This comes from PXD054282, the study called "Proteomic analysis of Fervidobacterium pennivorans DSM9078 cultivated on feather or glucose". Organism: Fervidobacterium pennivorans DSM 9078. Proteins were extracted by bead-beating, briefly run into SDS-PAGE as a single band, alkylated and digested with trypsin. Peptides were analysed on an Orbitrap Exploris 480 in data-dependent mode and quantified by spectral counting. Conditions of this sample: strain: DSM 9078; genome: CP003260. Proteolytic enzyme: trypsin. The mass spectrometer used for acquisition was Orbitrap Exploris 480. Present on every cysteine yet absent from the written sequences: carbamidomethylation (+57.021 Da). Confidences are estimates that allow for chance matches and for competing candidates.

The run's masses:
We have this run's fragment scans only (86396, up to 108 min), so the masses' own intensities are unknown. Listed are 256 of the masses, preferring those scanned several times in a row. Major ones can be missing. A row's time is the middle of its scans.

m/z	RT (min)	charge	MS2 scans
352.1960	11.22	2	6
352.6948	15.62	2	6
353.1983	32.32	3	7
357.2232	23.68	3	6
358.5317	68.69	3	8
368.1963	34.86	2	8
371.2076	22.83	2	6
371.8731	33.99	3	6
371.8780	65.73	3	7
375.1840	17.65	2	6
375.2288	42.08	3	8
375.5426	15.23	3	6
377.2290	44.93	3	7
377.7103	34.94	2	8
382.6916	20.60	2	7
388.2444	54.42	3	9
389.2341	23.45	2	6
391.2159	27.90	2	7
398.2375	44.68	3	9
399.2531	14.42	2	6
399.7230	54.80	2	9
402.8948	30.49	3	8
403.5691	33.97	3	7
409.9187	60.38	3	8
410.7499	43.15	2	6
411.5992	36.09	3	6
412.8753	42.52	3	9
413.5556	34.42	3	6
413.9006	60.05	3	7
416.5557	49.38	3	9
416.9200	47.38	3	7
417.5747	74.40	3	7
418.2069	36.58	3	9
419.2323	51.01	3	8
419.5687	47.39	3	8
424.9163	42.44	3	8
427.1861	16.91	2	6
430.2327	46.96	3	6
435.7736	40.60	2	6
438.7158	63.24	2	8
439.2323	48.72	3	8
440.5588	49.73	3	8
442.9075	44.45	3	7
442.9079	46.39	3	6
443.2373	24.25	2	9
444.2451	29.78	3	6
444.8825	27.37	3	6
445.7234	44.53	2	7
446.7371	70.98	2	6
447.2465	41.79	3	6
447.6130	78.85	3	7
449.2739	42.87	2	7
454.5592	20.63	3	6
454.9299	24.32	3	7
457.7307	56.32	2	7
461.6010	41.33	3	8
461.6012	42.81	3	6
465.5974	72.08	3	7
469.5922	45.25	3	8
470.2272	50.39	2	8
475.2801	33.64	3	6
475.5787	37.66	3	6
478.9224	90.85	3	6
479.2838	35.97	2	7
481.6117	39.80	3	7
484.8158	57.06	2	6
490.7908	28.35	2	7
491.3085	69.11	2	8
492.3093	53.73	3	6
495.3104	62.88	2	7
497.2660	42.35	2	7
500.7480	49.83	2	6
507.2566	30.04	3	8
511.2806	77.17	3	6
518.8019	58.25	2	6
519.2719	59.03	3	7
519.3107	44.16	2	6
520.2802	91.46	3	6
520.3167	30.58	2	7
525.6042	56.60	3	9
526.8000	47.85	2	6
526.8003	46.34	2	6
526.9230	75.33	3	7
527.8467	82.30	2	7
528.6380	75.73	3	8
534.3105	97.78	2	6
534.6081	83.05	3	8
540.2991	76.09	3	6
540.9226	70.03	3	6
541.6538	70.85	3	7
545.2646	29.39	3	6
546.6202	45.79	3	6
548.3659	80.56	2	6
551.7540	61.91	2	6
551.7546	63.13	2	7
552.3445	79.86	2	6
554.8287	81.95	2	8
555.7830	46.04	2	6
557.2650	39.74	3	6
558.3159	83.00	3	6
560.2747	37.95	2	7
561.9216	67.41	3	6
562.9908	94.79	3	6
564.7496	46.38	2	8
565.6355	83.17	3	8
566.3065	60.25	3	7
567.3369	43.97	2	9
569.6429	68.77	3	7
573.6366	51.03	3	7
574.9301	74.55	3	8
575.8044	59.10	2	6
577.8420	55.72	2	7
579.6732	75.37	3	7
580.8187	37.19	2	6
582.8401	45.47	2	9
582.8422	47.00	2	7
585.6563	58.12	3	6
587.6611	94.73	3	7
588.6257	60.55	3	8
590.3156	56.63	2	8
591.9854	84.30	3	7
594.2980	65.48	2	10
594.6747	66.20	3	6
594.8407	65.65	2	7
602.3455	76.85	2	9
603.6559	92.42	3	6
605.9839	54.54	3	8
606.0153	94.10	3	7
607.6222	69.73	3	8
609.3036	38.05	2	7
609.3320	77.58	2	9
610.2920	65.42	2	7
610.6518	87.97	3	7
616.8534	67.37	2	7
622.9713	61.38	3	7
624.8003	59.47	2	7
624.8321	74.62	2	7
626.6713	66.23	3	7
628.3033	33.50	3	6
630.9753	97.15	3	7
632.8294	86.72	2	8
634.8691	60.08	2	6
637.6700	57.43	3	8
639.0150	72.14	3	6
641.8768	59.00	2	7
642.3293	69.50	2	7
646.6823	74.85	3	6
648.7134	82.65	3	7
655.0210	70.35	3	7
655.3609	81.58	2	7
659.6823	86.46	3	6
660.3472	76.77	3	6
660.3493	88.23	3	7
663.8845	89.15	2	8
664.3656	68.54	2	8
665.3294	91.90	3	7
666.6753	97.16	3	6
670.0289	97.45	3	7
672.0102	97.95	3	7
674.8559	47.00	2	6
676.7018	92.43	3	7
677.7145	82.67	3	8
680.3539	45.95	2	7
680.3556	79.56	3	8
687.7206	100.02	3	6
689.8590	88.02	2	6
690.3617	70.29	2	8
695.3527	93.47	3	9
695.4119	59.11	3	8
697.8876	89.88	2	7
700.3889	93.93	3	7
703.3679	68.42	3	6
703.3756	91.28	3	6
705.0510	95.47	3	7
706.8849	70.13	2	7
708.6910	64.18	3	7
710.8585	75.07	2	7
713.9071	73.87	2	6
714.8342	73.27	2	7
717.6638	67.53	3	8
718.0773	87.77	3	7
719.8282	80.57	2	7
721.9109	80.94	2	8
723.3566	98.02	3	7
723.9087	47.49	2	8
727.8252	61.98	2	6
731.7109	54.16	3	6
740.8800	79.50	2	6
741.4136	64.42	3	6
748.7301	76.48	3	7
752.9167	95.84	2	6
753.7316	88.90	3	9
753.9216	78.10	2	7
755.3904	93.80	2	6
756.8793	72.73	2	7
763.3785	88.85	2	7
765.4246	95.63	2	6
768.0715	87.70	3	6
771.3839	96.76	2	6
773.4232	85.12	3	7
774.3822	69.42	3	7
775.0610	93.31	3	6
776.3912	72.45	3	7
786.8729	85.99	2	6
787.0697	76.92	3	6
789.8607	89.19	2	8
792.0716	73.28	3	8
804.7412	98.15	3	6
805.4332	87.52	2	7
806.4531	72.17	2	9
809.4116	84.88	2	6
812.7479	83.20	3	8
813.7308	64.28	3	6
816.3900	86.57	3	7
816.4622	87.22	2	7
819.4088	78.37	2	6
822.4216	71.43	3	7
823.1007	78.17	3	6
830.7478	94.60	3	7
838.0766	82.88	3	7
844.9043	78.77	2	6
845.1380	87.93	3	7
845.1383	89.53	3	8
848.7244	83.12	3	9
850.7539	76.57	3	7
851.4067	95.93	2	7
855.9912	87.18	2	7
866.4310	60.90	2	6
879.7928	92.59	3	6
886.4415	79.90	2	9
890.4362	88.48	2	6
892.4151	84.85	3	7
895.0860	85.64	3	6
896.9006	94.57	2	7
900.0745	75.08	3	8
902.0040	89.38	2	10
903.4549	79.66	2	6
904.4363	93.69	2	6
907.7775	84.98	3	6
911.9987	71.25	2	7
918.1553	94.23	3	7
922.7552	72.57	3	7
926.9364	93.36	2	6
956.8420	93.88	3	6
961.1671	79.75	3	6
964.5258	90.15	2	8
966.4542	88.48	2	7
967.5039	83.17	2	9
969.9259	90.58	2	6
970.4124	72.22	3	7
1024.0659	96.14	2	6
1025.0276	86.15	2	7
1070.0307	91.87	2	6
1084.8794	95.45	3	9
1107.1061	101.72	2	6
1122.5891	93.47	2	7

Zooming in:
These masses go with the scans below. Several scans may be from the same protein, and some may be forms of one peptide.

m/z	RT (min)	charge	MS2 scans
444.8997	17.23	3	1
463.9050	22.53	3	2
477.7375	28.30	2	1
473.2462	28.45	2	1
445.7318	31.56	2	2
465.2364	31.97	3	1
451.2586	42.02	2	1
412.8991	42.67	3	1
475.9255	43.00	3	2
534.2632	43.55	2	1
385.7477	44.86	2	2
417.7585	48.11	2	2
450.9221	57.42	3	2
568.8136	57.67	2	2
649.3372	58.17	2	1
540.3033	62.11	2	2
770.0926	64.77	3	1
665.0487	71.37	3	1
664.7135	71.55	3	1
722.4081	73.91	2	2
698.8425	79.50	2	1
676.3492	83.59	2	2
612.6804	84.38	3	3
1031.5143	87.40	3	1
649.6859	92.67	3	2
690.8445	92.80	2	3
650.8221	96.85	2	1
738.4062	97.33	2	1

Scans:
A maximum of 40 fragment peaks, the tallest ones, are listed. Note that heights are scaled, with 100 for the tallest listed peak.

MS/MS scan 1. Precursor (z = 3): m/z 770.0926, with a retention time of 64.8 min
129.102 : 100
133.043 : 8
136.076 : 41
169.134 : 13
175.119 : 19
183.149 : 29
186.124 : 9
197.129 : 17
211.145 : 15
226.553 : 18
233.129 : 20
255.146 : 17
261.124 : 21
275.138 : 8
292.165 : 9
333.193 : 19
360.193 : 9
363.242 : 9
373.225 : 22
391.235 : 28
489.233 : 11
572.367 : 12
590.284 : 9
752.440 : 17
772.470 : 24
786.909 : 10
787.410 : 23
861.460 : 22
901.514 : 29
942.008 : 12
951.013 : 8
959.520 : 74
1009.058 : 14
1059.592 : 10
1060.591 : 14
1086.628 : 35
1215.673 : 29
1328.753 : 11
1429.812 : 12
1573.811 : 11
Peptide matches:
  KYVPVYETIEGKESIVNAIR (0.99)
Annotated peaks: 136.076 (immonium Y), 169.134 (VP-CO internal), 175.119 (y1), 186.124 (GK internal), 197.129 (VP internal), 275.138 (b2-NH3), 292.165 (b2), 360.193 (YVP internal), 363.242 (a3), 373.225 (b3-H2O), 391.235 (b3), 489.233 (PVYE internal), 590.284 (PVYET internal), 772.470 (y7), 861.460 (y15²⁺), 901.514 (y8), 951.013 (y17-NH3²⁺), 959.520 (y17²⁺), 1009.058 (y18²⁺), 1086.628 (y10), 1215.673 (y11), 1328.753 (y12), 1429.812 (y13)

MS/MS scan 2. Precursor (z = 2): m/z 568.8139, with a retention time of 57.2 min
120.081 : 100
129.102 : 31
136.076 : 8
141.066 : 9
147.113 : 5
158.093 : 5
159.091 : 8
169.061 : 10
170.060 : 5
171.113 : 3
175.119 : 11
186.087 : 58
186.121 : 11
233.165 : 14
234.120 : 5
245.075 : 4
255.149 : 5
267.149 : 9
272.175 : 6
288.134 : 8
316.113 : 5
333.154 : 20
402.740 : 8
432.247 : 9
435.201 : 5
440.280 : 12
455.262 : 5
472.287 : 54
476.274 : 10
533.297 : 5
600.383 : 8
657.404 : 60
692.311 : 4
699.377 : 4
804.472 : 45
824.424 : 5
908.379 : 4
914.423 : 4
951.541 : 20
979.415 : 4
Peptide matches:
  ANFFGKPISR (0.99)
Annotated peaks: 120.081 (immonium F), 158.093 (a2), 169.061 (b2-NH3), 175.119 (y1), 186.087 (b2), 333.154 (b3), 402.740 (y7²⁺), 455.262 (y4-NH3), 472.287 (y4), 476.274 (y8²⁺), 533.297 (y9²⁺), 600.383 (y5), 657.404 (y6), 804.472 (y7), 951.541 (y8)

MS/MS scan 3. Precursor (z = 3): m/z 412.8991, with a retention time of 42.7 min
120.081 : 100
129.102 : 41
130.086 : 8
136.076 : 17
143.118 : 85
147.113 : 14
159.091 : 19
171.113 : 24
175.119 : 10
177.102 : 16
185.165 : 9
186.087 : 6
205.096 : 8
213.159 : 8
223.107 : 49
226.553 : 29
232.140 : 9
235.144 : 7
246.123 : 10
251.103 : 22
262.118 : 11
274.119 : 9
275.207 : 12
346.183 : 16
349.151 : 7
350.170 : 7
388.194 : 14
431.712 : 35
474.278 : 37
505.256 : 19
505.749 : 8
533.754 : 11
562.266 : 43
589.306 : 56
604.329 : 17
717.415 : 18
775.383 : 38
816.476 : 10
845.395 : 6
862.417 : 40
Peptide matches:
  GLSYVLVDDKK (0.99)
Annotated peaks: 129.102 (y1-H2O), 130.086 (y1-NH3), 136.076 (immonium Y), 143.118 (a2), 147.113 (y1), 171.113 (b2), 275.207 (y2), 350.170 (SYV internal), 505.256 (y4), 604.329 (y5), 717.415 (y6), 816.476 (y7)
Apparently also in the isolation window: LGGFSWDKNGR (3+), giving 175.119 (y1), 232.140 (y2), 346.183 (y3), 474.278 (y4), 589.306 (y5), 775.383 (y6), 862.417 (y7)

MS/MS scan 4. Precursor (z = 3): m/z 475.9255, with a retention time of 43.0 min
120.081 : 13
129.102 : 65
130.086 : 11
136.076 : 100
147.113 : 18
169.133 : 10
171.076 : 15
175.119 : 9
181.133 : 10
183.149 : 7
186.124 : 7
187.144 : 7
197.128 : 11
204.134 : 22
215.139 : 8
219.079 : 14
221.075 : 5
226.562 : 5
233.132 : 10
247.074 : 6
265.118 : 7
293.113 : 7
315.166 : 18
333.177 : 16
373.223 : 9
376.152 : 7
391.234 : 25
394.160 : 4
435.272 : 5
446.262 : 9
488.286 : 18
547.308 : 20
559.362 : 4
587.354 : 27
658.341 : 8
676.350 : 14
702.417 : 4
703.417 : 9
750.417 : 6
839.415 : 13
Compared with scan 1, the neutral mass is about 882.50 Da lighter. Shared peaks include that scan's b3. Shifted by that mass: scan 1's y10 to 204.134 (y2 here), y11 to 333.177 (y3 here), y12 to 446.262 (y4 here), y13 to 547.308 (y5 here).
Peptide matches:
  KYVPVYETIEGK (0.99)
Annotated peaks: 129.102 (y1-H2O), 130.086 (y1-NH3), 136.076 (immonium Y), 147.113 (y1), 169.133 (VP-CO internal), 186.124 (y2-H2O), 187.144 (TI-CO internal), 197.128 (VP internal), 204.134 (y2), 215.139 (TI internal), 265.118 (YE-CO internal), 293.113 (YE internal), 315.166 (y3-H2O), 333.177 (y3), 373.223 (b3-H2O), 376.152 (YET-H2O internal), 391.234 (b3), 394.160 (YET internal), 446.262 (y4), 488.286 (b4), 547.308 (y5), 559.362 (a5), 587.354 (b5), 658.341 (y6-H2O), 676.350 (y6), 750.417 (b6), 839.415 (y7)

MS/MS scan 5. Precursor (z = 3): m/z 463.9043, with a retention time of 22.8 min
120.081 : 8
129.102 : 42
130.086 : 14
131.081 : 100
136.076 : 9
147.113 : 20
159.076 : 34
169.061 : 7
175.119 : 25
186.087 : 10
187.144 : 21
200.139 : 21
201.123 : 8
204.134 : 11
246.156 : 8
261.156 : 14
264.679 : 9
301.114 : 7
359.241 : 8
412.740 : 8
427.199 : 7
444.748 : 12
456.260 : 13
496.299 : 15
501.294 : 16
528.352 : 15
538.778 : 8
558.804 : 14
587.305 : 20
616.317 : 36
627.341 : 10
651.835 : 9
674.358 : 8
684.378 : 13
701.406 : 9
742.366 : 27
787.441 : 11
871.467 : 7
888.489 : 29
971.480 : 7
Peptide matches:
  SADDITLRQEGGK (0.99)
Annotated peaks: 129.102 (y1-H2O), 130.086 (y1-NH3), 131.081 (y3²⁺), 147.113 (y1), 159.076 (b2), 204.134 (y2), 261.156 (y3), 444.748 (y8²⁺), 501.294 (y9²⁺), 558.804 (y10²⁺), 616.317 (y11²⁺), 651.835 (y12²⁺), 674.358 (y6), 787.441 (y7), 871.467 (y8-NH3), 888.489 (y8)

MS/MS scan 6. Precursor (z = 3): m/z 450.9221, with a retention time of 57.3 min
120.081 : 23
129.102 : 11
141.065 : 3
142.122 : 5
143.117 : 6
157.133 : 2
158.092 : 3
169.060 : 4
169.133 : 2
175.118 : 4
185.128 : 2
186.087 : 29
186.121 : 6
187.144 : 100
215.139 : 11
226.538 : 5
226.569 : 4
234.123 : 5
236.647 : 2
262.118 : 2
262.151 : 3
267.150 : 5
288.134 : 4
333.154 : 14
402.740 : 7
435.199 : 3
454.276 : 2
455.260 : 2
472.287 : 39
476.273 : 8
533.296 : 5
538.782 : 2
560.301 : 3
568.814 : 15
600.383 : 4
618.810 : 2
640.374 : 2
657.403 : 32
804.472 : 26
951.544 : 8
Compared with scan 2, this peptide measures about 214.13 Da heavier. The peaks in common include that scan's y4, y5, y6, y7, y7²⁺, y8, y8²⁺ and y9²⁺.
Peptide matches:
  TIANFFGKPISR (0.99)
Annotated peaks: 120.081 (immonium F), 157.133 (IA-CO internal), 158.092 (y1-NH3), 175.118 (y1), 185.128 (IA internal), 186.087 (AN internal), 187.144 (a2), 215.139 (b2), 234.123 (NF-CO internal), 236.647 (y4²⁺), 262.118 (NF internal), 262.151 (y2), 333.154 (ANF internal), 402.740 (y7²⁺), 454.276 (y4-H2O), 455.260 (y4-NH3), 472.287 (y4), 476.273 (y8²⁺), 533.296 (y9²⁺), 560.301 (y10-NH3²⁺), 568.814 (y10²⁺), 600.383 (y5), 640.374 (y6-NH3), 657.403 (y6), 804.472 (y7), 951.544 (y8)

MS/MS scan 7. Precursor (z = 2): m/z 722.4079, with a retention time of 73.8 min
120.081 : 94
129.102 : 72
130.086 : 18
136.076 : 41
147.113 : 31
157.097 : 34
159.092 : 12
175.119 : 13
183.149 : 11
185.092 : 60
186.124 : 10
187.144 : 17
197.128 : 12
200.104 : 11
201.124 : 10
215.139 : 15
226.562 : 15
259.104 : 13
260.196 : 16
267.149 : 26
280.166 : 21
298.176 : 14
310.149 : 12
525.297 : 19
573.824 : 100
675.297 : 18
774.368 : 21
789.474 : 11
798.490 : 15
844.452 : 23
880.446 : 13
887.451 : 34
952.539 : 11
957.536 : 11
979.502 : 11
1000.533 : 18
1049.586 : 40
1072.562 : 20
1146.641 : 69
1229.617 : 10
Peptide matches:
  SPLPPYTTDVILK (0.99)
Annotated peaks: 129.102 (y1-H2O), 130.086 (y1-NH3), 136.076 (immonium Y), 147.113 (y1), 157.097 (a2), 185.092 (b2), 260.196 (y2), 280.166 (b3-H2O), 298.176 (b3), 525.297 (y9²⁺), 573.824 (y10²⁺), 675.297 (PPYTTD internal), 789.474 (y7), 952.539 (y8), 1049.586 (y9), 1146.641 (y10)

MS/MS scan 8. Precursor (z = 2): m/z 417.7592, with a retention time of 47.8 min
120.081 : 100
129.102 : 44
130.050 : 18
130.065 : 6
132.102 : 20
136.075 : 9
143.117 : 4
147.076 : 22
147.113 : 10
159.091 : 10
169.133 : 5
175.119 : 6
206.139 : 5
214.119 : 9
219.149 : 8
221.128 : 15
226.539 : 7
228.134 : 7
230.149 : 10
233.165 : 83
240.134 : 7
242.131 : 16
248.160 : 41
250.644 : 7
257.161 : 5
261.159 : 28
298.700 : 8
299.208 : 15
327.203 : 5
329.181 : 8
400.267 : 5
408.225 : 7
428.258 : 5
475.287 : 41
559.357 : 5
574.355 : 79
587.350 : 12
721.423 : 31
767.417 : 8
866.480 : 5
Peptide matches:
  LFVGGITK (0.98)
Annotated peaks: 120.081 (immonium F), 129.102 (y1-H2O), 147.113 (y1), 214.119 (VGG internal), 228.134 (GGI internal), 230.149 (y2-H2O), 233.165 (a2), 248.160 (y2), 261.159 (b2), 327.203 (VGGI internal), 329.181 (GGIT internal), 475.287 (y5), 559.357 (a6), 574.355 (y6), 587.350 (b6), 721.423 (y7)

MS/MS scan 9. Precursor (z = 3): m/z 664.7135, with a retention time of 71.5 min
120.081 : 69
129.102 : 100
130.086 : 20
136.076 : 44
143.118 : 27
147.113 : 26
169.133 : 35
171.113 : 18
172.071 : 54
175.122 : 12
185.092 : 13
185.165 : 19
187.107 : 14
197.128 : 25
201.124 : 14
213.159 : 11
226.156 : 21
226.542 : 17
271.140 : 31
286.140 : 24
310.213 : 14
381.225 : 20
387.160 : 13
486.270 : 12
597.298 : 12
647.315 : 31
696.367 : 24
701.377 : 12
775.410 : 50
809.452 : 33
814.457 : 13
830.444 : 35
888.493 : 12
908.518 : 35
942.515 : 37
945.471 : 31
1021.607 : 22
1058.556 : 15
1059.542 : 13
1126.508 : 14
Peptide matches:
  RDDFLKPVLVIVESPHK (0.99)
Annotated peaks: 120.081 (immonium F), 129.102 (y1-H2O), 130.086 (y1-NH3), 147.113 (y1), 310.213 (PVL internal), 381.225 (y3), 387.160 (b3), 486.270 (b8²⁺), 597.298 (y5), 647.315 (b5), 696.367 (y6), 775.410 (b6), 809.452 (y7), 908.518 (y8), 1021.607 (y9)

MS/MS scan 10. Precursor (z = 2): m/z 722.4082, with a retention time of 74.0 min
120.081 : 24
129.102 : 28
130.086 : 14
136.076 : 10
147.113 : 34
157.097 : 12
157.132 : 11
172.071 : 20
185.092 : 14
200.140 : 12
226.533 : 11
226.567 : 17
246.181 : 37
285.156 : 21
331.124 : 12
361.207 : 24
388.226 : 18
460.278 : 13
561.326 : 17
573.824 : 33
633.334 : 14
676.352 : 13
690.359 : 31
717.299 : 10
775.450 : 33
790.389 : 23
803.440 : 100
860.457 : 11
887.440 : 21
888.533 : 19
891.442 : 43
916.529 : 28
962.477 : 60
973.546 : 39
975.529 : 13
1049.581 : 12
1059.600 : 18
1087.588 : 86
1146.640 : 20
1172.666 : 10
The same precursor as scan 7 and at about the same time. The peaks in common include scan 7's b2, y1, y9, y10 and y10²⁺.
Peptide matches:
  SPLPPYTTDVILK (0.90)
Annotated peaks: 129.102 (y1-H2O), 130.086 (y1-NH3), 136.076 (immonium Y), 147.113 (y1), 157.097 (a2), 185.092 (b2), 573.824 (y10²⁺), 1049.581 (y9), 1146.640 (y10)
Apparently also in the isolation window: ISRFEGLIGNIATNDTVDVK (3+), giving 246.181 (y2), 361.207 (y3), 460.278 (y4), 561.326 (y5), 633.334 (b5), 676.352 (y6), 690.359 (b6), 790.389 (y7), 803.440 (b7), 891.442 (y8), 916.529 (b8), 962.477 (y9), 973.546 (b9), 1087.588 (b10)

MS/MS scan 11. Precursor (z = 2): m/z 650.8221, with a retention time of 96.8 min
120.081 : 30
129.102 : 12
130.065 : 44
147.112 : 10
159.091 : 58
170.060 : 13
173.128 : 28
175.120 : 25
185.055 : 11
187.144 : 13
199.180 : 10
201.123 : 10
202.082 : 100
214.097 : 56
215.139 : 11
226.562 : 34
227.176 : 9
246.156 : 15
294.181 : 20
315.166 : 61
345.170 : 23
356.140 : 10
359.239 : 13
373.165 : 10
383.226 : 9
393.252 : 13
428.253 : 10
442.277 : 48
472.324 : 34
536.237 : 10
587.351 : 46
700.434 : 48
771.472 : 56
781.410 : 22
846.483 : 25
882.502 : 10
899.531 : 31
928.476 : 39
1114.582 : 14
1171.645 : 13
Peptide matches:
  WWFSSDVVFK (0.99)
Annotated peaks: 120.081 (immonium F), 129.102 (y1-H2O), 147.112 (y1), 159.091 (immonium W), 294.181 (y2), 345.170 (a2), 373.165 (b2), 393.252 (y3), 781.410 (y7), 928.476 (y8)

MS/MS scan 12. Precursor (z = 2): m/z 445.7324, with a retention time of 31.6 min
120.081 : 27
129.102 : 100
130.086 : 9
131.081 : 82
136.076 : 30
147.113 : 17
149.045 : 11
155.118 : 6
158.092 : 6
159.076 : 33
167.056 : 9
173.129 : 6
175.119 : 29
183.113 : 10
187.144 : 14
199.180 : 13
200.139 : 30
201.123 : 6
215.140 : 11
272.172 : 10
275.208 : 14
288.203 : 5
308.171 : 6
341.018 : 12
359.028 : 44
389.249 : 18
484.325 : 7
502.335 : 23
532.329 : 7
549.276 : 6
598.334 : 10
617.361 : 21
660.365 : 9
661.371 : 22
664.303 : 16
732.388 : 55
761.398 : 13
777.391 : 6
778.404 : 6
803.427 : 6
Relative to scan 5, the neutral mass is about 499.24 Da lighter. The peaks in common include scan 5's b2. Moved by the same mass: that scan's y6 to 175.119 (y1 here), y7 to 288.203 (y2 here), y8 to 389.249 (y3 here).
Peptide matches:
  SADDITLR (0.99)
Annotated peaks: 131.081 (a2), 158.092 (y1-NH3), 159.076 (b2), 175.119 (y1), 288.203 (y2), 389.249 (y3), 484.325 (y4-H2O), 502.335 (y4), 617.361 (y5), 732.388 (y6), 803.427 (y7)

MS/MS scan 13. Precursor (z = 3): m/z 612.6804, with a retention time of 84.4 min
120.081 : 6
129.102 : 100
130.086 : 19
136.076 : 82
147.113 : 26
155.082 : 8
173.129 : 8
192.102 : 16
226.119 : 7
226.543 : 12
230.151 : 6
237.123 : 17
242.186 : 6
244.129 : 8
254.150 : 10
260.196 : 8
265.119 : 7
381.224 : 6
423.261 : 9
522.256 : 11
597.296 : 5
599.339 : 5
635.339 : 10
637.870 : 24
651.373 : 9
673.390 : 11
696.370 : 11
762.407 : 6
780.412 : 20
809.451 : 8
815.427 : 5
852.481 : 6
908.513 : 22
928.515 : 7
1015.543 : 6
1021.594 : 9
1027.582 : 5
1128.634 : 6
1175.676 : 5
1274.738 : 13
Against scan 9, this peptide measures about 156.10 Da lighter. Shared peaks include that scan's y1, y3, y5, y6, y7, y8 and y9.
Peptide matches:
  DDFLKPVLVIVESPHK (0.90)
Annotated peaks: 120.081 (immonium F), 129.102 (y1-H2O), 130.086 (y1-NH3), 147.113 (y1), 226.119 (y4-NH3²⁺), 381.224 (y3), 597.296 (y5), 696.370 (y6), 809.451 (y7), 815.427 (b7), 852.481 (y15-NH3²⁺), 908.513 (y8), 928.515 (b8), 1021.594 (y9), 1027.582 (b9)

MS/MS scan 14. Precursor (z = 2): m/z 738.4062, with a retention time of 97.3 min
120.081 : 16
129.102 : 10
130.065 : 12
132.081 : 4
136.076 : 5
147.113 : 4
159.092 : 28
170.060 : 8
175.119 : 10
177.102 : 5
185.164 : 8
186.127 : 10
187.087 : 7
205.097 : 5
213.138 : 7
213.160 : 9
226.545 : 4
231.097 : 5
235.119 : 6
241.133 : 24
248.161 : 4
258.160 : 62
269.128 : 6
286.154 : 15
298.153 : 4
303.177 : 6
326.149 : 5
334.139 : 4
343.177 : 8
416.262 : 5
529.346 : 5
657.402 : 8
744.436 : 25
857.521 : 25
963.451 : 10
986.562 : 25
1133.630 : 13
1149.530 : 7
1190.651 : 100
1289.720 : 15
Peptide matches:
  WVGFELSQLIQR (0.99)
Annotated peaks: 120.081 (immonium F), 159.092 (immonium W), 175.119 (y1), 177.102 (GF-CO internal), 205.097 (GF internal), 258.160 (a2), 286.154 (b2), 303.177 (y2), 334.139 (GFE internal), 343.177 (b3), 416.262 (y3), 529.346 (y4), 657.402 (y5), 744.436 (y6), 857.521 (y7), 986.562 (y8), 1133.630 (y9), 1190.651 (y10), 1289.720 (y11)

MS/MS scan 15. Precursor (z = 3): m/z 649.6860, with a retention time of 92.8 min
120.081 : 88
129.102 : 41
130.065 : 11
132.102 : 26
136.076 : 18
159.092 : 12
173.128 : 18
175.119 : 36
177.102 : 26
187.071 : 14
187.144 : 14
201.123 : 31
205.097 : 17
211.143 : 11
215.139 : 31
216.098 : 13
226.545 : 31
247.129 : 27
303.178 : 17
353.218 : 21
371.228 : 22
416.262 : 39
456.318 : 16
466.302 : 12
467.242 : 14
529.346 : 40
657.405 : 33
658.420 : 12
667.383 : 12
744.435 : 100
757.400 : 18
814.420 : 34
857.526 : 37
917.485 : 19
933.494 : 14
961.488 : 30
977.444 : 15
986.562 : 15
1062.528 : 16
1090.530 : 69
Against scan 14, this peptide measures about 471.24 Da heavier. Recurring here: scan 14's y1, y2, y3, y4, y5, y6, y7 and y8. Shifted by that mass: that scan's b2 to 757.400 (b6 here), b3 to 814.420 (b7 here).
Peptide matches:
  ISDRWVGFELSQLIQR (0.99)
Annotated peaks: 120.081 (immonium F), 159.092 (immonium W), 173.128 (a2), 175.119 (y1), 177.102 (GF-CO internal), 201.123 (b2), 205.097 (GF internal), 216.098 (SQ internal), 303.178 (y2), 416.262 (y3), 529.346 (y4), 657.405 (y5), 744.435 (y6), 757.400 (b6), 814.420 (b7), 857.526 (y7), 917.485 (y15²⁺), 933.494 (a8), 961.488 (b8), 986.562 (y8), 1090.530 (b9)

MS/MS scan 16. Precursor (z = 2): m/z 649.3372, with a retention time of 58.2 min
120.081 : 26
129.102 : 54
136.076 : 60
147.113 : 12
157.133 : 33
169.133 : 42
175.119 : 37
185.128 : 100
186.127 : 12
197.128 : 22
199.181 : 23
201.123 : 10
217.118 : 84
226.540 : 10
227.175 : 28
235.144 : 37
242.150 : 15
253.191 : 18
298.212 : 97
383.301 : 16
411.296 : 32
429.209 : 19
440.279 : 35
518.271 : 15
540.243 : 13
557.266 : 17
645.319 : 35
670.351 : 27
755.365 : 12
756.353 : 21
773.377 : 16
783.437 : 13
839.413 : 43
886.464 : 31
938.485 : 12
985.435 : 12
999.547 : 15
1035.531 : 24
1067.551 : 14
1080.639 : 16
Peptide matches:
  YVPVYETIEGK (0.90)
Annotated peaks: 129.102 (y1-H2O), 136.076 (immonium Y), 147.113 (y1), 235.144 (a2), 518.271 (y9²⁺), 839.413 (y7), 938.485 (y8), 1035.531 (y9)

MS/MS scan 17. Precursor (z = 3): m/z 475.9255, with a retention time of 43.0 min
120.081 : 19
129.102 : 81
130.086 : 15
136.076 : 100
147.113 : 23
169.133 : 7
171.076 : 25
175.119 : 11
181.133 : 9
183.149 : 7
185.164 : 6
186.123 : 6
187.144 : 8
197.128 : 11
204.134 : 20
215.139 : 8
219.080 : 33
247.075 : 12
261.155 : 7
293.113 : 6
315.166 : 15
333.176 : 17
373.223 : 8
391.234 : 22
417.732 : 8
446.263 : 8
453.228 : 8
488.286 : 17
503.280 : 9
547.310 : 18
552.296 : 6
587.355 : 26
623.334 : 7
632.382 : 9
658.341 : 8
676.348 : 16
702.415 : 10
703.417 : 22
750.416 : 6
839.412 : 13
The same precursor as scan 4 and at about the same time. The peaks in common include that scan's b6, y1, y2, y3, y4, y5, y6 and y7.
Peptide matches:
  KYVPVYETIEGK (0.99)
Annotated peaks: 129.102 (y1-H2O), 130.086 (y1-NH3), 136.076 (immonium Y), 147.113 (y1), 169.133 (VP-CO internal), 186.123 (y2-H2O), 187.144 (TI-CO internal), 197.128 (VP internal), 204.134 (y2), 215.139 (TI internal), 293.113 (YE internal), 315.166 (y3-H2O), 333.176 (y3), 373.223 (b3-H2O), 391.234 (b3), 446.263 (y4), 488.286 (b4), 547.310 (y5), 587.355 (b5), 658.341 (y6-H2O), 676.348 (y6), 750.416 (b6), 839.412 (y7)

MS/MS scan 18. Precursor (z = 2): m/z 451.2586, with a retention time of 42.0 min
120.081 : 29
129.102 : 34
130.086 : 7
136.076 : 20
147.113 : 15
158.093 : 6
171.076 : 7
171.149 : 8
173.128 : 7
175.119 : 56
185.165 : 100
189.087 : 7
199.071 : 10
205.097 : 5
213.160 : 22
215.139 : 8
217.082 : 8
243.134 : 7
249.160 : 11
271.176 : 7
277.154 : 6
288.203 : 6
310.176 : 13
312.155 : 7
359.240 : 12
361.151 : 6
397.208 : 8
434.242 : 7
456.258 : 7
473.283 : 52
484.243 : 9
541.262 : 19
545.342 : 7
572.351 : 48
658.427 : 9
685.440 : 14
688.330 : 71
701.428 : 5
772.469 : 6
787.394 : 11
Peptide matches:
  ESIVNAIR (0.99)
Annotated peaks: 158.093 (y1-NH3), 175.119 (y1), 189.087 (a2), 199.071 (b2-H2O), 217.082 (b2), 271.176 (y2-NH3), 288.203 (y2), 312.155 (b3-H2O), 359.240 (y3), 456.258 (y4-NH3), 473.283 (y4), 572.351 (y5), 685.440 (y6), 772.469 (y7)
Apparently also in the isolation window: LVFGSSYK (2+), giving 147.113 (y1), 213.160 (b2), 310.176 (y2), 397.208 (y3), 484.243 (y4), 541.262 (y5), 688.330 (y6), 787.394 (y7)

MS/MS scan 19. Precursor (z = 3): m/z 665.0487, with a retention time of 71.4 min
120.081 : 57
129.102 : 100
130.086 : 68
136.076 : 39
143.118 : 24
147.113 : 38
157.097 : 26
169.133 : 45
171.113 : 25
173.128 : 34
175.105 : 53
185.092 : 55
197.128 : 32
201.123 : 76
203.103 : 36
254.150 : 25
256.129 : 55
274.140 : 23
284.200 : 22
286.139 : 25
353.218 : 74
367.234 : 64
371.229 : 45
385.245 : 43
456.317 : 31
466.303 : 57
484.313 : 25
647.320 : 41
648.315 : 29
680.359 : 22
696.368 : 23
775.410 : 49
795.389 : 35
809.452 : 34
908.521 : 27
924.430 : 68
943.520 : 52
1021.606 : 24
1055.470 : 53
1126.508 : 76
Peptide matches:
  RDDFLKPVLVIVESPHK at M+1 (0.90)
Annotated peaks: 120.081 (immonium F), 129.102 (y1-H2O), 130.086 (y1-NH3), 147.113 (y1), 647.320 (b5), 696.368 (y6), 775.410 (b6), 809.452 (y7), 908.521 (y8), 1021.606 (y9)

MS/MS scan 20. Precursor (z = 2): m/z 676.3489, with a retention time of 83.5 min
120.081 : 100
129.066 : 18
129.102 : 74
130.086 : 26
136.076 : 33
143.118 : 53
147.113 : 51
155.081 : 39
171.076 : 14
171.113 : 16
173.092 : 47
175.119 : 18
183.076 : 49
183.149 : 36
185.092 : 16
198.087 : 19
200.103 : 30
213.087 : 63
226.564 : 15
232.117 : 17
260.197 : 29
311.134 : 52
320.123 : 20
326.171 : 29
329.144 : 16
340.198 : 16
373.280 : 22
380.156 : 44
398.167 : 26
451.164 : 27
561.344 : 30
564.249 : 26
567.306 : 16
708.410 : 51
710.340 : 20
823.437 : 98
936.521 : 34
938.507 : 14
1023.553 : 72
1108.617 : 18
Peptide matches:
  EAQSIDFGMLIK (0.99)
Annotated peaks: 120.081 (immonium F), 129.102 (y1-H2O), 130.086 (y1-NH3), 147.113 (y1), 173.092 (a2), 183.076 (b2-H2O), 200.103 (AQ internal), 260.197 (y2), 311.134 (b3-H2O), 320.123 (DFG internal), 329.144 (b3), 373.280 (y3), 398.167 (b4-H2O), 451.164 (DFGM internal), 561.344 (y5), 567.306 (y10-H2O²⁺), 708.410 (y6), 823.437 (y7), 936.521 (y8), 1023.553 (y9)

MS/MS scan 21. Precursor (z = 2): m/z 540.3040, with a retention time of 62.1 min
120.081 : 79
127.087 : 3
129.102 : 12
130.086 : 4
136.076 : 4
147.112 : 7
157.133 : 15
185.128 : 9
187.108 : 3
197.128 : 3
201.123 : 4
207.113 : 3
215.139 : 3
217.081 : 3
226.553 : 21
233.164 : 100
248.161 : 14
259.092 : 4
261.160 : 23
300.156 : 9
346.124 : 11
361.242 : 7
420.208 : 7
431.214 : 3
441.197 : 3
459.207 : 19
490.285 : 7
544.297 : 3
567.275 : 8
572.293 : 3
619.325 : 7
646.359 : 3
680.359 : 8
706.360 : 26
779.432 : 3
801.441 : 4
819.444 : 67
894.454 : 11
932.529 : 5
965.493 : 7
Peptide matches:
  FILSEEITK (0.99)
Annotated peaks: 120.081 (immonium F), 129.102 (y1-H2O), 130.086 (y1-NH3), 147.112 (y1), 197.128 (IT-H2O internal), 201.123 (LS internal), 215.139 (IT internal), 217.081 (SE internal), 233.164 (a2), 248.161 (y2), 259.092 (EE internal), 261.160 (b2), 346.124 (SEE internal), 361.242 (y3), 459.207 (LSEE internal), 490.285 (y4), 619.325 (y5), 706.360 (y6), 801.441 (y7-H2O), 819.444 (y7), 932.529 (y8)
Apparently also in the isolation window: LADVLFGSEK (2+), giving 185.128 (b2), 300.156 (b3), 420.208 (y4), 567.275 (y5), 680.359 (y6), 779.432 (y7), 894.454 (y8), 965.493 (y9)

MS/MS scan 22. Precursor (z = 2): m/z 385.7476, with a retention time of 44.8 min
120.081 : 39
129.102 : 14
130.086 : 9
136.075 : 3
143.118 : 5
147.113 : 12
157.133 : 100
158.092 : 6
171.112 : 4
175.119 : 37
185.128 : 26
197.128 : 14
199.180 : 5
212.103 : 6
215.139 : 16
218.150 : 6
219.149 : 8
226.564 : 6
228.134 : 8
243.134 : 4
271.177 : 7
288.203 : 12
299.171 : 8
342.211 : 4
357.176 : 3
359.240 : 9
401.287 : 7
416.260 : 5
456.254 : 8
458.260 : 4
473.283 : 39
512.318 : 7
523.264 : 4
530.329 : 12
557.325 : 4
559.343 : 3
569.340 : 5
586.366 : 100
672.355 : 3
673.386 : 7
Peptide matches:
  AILNALR (0.99)
Annotated peaks: 157.133 (a2), 158.092 (y1-NH3), 175.119 (y1), 185.128 (b2), 228.134 (LN internal), 271.177 (y2-NH3), 288.203 (y2), 299.171 (LNA internal), 342.211 (y3-NH3), 359.240 (y3), 456.254 (y4-NH3), 473.283 (y4), 569.340 (y5-NH3), 586.366 (y5)

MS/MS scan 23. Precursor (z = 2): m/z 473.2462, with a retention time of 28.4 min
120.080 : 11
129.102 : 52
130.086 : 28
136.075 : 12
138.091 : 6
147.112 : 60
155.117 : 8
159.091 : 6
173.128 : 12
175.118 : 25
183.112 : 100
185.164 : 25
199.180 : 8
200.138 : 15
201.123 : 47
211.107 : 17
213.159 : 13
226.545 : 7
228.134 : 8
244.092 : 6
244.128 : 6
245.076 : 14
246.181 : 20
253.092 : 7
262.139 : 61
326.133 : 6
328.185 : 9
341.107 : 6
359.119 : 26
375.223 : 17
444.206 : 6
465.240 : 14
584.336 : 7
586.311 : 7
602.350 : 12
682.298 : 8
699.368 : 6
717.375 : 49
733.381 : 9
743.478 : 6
Peptide matches:
  EVDENLVK (0.90)
Annotated peaks: 129.102 (y1-H2O), 130.086 (y1-NH3), 147.112 (y1), 201.123 (a2), 211.107 (b2-H2O), 246.181 (y2), 326.133 (b3-H2O), 341.107 (DEN-H2O internal), 359.119 (DEN internal), 584.336 (y5-H2O), 602.350 (y5), 682.298 (b6-H2O), 699.368 (y6-H2O), 717.375 (y6)

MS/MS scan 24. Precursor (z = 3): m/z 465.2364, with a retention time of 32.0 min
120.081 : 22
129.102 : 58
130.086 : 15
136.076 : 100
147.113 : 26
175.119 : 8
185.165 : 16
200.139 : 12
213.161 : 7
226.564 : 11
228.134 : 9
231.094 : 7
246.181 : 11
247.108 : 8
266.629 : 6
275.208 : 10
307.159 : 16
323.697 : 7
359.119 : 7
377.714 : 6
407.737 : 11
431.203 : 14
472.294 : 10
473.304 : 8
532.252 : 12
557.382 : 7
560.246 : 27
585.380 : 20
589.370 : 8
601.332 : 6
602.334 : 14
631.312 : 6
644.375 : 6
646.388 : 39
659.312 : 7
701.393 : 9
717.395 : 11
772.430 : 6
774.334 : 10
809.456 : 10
Peptide matches:
  EYREVDENLVK (0.90)
Annotated peaks: 129.102 (y1-H2O), 130.086 (y1-NH3), 136.076 (immonium Y), 147.113 (y1), 246.181 (y2), 359.119 (DEN internal), 431.203 (b3-H2O), 473.304 (y4), 560.246 (b4-H2O), 659.312 (b5-H2O), 774.334 (b6-H2O)
Apparently also in the isolation window: KVLMLYGGGSIKK (3+), giving 275.208 (y2), 472.294 (b4), 585.380 (b5), 589.370 (y6), 646.388 (y7), 809.456 (y8)

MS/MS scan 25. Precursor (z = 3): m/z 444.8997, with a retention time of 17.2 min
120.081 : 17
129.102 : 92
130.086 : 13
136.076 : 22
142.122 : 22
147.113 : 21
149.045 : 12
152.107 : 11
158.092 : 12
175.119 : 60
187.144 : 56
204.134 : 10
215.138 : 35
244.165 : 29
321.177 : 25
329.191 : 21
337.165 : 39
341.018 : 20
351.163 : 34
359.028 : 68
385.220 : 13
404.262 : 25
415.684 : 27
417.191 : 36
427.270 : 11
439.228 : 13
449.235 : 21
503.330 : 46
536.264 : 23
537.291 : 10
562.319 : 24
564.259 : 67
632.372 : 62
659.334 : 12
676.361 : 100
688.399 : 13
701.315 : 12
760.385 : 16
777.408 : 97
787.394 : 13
Peptide matches:
  RMEFHEVTKR (0.99)
Annotated peaks: 120.081 (immonium F), 158.092 (y1-NH3), 175.119 (y1), 351.163 (b5²⁺), 385.220 (y6²⁺), 404.262 (y3), 415.684 (b6²⁺), 417.191 (b3), 439.228 (prec-NH3³⁺), 503.330 (y4), 536.264 (a4), 564.259 (b4), 632.372 (y5), 701.315 (b5)
Apparently also in the isolation window: LTNLQSSK (2+), giving 147.113 (y1), 215.138 (b2), 321.177 (y3), 449.235 (y4), 562.319 (y5), 676.361 (y6), 777.408 (y7)

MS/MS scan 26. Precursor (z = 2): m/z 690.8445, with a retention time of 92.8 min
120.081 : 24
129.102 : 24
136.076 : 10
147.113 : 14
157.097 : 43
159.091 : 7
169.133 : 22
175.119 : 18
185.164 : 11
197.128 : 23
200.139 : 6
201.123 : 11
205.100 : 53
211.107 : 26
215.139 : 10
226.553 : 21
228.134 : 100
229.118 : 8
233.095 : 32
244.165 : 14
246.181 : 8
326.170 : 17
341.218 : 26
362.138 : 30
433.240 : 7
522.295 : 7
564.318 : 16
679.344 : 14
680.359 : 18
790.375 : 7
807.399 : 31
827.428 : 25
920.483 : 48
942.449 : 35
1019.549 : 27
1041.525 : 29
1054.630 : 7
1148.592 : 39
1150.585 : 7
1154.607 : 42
Peptide matches:
  TMEVLQDLFER (0.99)
Annotated peaks: 120.081 (immonium F), 175.119 (y1), 205.100 (a2), 233.095 (b2), 362.138 (b3), 564.318 (y4), 679.344 (y5), 790.375 (y6-NH3), 807.399 (y6), 920.483 (y7), 1019.549 (y8), 1148.592 (y9)
Apparently also in the isolation window: VQLVDFGTFEVK (2+), giving 147.113 (y1), 228.134 (b2), 246.181 (y2), 341.218 (b3), 522.295 (y4), 680.359 (y6), 827.428 (y7), 1041.525 (y9), 1154.607 (y10)

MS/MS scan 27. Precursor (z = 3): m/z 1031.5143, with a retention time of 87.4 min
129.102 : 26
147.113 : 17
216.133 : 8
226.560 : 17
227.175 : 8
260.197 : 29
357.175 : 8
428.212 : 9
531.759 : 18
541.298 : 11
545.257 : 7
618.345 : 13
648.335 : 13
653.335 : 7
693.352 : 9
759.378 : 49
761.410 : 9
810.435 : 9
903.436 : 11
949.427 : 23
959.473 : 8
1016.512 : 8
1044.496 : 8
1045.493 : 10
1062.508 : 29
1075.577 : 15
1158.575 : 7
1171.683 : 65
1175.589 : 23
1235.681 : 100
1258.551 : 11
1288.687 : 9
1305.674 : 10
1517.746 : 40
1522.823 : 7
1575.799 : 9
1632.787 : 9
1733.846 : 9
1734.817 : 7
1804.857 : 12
Peptide matches:
  EASKEFEQILIATDPDTEGEKISWDLK (0.99)
Annotated peaks: 129.102 (y1-H2O), 147.113 (y1), 216.133 (SK internal), 227.175 (IL internal), 260.197 (y2), 531.759 (b9²⁺), 545.257 (b5), 648.335 (y5), 653.335 (y11²⁺), 759.378 (y13²⁺), 949.427 (b8), 959.473 (y17²⁺), 1044.496 (b9-H2O), 1045.493 (b9-NH3), 1062.508 (b9), 1075.577 (y9), 1158.575 (b10-NH3), 1175.589 (b10), 1288.687 (b11), 1305.674 (y11), 1517.746 (y13), 1575.799 (b14), 1632.787 (y14), 1804.857 (y16)
Apparently also in the isolation window: ENIALSTVPPVIAPLPEM[Oxidation]R (2+), giving 357.175 (b3), 428.212 (b4), 541.298 (b5), 1235.681 (y11), 1522.823 (y14)

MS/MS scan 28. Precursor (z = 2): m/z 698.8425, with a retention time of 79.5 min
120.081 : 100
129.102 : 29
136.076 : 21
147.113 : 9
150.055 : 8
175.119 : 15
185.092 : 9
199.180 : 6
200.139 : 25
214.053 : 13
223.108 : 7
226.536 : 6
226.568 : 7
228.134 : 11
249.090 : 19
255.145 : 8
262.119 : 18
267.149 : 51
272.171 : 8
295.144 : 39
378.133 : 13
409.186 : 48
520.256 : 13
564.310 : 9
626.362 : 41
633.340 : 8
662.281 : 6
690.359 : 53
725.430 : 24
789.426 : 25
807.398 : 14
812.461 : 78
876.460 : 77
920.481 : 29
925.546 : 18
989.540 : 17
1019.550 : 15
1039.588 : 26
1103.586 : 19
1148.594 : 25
Against scan 26, this peptide measures about 16.00 Da heavier. Recurring here: scan 26's y1, y4, y6, y7, y8 and y9. Moved by the same mass: that scan's b2 to 249.090, b3 to 378.133.
Peptide matches:
  TM[Oxidation]EVLQDLFER (0.99)
Annotated peaks: 120.081 (immonium F), 175.119 (y1), 185.092 (b2-CH4SO), 249.090 (b2), 378.133 (b3), 564.310 (y4), 807.398 (y6), 920.481 (y7), 1019.550 (y8), 1148.594 (y9)
Apparently also in the isolation window: FFNISVGITM[Oxidation]PR (2+), giving 272.171 (y2), 295.144 (b2), 409.186 (b3), 520.256 (y4), 633.340 (y5), 690.359 (y6), 789.426 (y7), 876.460 (y8), 989.540 (y9), 1103.586 (y10)

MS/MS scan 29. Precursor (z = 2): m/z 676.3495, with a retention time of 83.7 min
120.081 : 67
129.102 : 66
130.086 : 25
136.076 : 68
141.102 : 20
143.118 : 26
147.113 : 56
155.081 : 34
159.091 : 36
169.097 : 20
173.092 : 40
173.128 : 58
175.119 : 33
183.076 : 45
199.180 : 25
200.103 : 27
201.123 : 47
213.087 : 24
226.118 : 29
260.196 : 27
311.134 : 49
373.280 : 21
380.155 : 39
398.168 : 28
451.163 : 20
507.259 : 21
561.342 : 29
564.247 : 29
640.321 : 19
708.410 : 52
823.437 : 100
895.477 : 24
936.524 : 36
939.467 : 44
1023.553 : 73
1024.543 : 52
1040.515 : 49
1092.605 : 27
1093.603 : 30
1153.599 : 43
The same precursor as scan 20 and at about the same time. The peaks in common include that scan's y1, y2, y3, y5, y6, y7, y8 and y9.
Peptide matches:
  EAQSIDFGMLIK (0.99)
Annotated peaks: 120.081 (immonium F), 129.102 (y1-H2O), 130.086 (y1-NH3), 147.113 (y1), 173.092 (a2), 173.128 (SI-CO internal), 183.076 (b2-H2O), 200.103 (AQ internal), 201.123 (SI internal), 260.196 (y2), 311.134 (b3-H2O), 373.280 (y3), 398.168 (b4-H2O), 451.163 (DFGM internal), 561.342 (y5), 708.410 (y6), 823.437 (y7), 936.524 (y8), 1023.553 (y9)

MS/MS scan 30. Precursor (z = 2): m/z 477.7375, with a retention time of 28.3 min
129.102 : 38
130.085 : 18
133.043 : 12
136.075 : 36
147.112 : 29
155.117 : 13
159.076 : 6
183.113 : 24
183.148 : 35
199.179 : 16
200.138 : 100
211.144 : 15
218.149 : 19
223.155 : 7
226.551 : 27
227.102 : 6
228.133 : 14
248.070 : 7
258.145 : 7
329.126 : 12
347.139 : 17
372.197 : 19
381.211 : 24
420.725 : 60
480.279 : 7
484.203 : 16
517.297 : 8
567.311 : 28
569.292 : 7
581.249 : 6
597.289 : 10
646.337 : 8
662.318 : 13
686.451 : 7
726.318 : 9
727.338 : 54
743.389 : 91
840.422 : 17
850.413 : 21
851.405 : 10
Peptide matches:
  NLCSVYAK (0.99)
Annotated peaks: 129.102 (y1-H2O), 130.085 (y1-NH3), 133.043 (immonium C(cam)), 136.075 (immonium Y), 147.112 (y1), 200.138 (a2), 218.149 (y2), 228.133 (b2), 248.070 (CS internal), 329.126 (CSV-H2O internal), 347.139 (CSV internal), 381.211 (y3), 480.279 (y4), 567.311 (y5), 727.338 (y6), 840.422 (y7)

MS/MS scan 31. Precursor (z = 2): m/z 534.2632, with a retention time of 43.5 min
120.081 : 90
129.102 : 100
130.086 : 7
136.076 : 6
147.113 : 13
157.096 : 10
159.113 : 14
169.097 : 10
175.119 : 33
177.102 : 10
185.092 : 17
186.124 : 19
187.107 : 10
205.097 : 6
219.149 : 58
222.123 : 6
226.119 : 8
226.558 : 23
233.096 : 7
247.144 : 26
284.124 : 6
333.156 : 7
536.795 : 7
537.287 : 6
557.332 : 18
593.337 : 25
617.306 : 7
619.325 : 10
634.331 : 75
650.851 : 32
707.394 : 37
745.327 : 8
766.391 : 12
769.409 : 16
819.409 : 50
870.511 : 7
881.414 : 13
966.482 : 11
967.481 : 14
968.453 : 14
Peptide matches:
  VSDFGMNVAK (0.99)
Annotated peaks: 120.081 (immonium F), 129.102 (y1-H2O), 130.086 (y1-NH3), 147.113 (y1), 159.113 (a2), 169.097 (b2-H2O), 187.107 (b2), 284.124 (b3-H2O), 619.325 (y6), 766.391 (y7), 881.414 (y8), 968.453 (y9)

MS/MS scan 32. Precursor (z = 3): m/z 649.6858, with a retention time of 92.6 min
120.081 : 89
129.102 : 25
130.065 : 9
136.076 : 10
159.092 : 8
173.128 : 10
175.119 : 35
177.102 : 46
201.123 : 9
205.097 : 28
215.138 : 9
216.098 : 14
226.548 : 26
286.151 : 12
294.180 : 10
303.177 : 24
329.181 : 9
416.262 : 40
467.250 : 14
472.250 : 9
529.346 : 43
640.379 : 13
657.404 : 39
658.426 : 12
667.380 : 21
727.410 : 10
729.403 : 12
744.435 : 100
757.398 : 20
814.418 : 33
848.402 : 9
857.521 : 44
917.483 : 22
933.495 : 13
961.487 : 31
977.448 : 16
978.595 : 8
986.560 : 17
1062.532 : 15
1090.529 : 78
Same precursor as scan 15 and at about the same time. The peaks in common include that scan's y2, y3, y4, y5, y6, y7, y8 and y15²⁺.
Peptide matches:
  ISDRWVGFELSQLIQR (0.99)
Annotated peaks: 120.081 (immonium F), 159.092 (immonium W), 173.128 (a2), 175.119 (y1), 177.102 (GF-CO internal), 201.123 (b2), 205.097 (GF internal), 216.098 (SQ internal), 286.151 (y2-NH3), 303.177 (y2), 329.181 (LSQ internal), 416.262 (y3), 472.250 (b4), 529.346 (y4), 640.379 (y5-NH3), 657.404 (y5), 727.410 (y6-NH3), 729.403 (y12-H2O²⁺), 744.435 (y6), 757.398 (b6), 814.418 (b7), 857.521 (y7), 917.483 (y15²⁺), 933.495 (a8), 961.487 (b8), 986.560 (y8), 1062.532 (a9), 1090.529 (b9)

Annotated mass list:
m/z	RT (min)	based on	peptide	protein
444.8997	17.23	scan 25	RMEFHEVTKR	rgy
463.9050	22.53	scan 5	SADDITLRQEGGK	rgy
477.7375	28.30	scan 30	NLCSVYAK	rgy
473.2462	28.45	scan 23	EVDENLVK	rgy
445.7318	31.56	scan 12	SADDITLR	rgy
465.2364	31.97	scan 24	EYREVDENLVK	rgy
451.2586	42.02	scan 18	ESIVNAIR	rgy
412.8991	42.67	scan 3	GLSYVLVDDKK	rgy
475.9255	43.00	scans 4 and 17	KYVPVYETIEGK	rgy
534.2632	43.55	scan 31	VSDFGMNVAK	rgy
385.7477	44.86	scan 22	AILNALR	rgy
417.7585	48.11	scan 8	LFVGGITK	rgy
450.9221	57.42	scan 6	TIANFFGKPISR	rgy
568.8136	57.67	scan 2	ANFFGKPISR	rgy
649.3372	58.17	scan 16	YVPVYETIEGK	rgy
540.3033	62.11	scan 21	FILSEEITK	rgy
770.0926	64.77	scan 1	KYVPVYETIEGKESIVNAIR	rgy
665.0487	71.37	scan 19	RDDFLKPVLVIVESPHK at M+1	rgy
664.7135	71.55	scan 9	RDDFLKPVLVIVESPHK	rgy
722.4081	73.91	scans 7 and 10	SPLPPYTTDVILK	rgy
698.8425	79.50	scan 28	TM[Oxidation]EVLQDLFER	rgy
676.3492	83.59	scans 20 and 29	EAQSIDFGMLIK	rgy
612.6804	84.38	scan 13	DDFLKPVLVIVESPHK	rgy
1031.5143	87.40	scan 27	EASKEFEQILIATDPDTEGEKISWDLK	rgy
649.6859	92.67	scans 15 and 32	ISDRWVGFELSQLIQR	rgy
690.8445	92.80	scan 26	TMEVLQDLFER	rgy
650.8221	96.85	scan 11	WWFSSDVVFK	rgy
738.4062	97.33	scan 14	WVGFELSQLIQR	rgy

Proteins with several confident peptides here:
- Scans 1, 2, 3, 4, 5, 6, 7, 8, 9, 10, 11, 12, 13, 14, 15, 16, 17, 18, 19, 20, 21, 22, 23, 24, 25, 26, 27, 28, 29, 30, 31 and 32: 26 peptides of Reverse gyrase (rgy, H9UDK4). These scans cover residues 484-492, 496-508, 529-547, 558-579, 595-611, 614-625, 673-727, 731-758, 765-780, 856-868, 881-891 and 904-913 of its 1146 residues.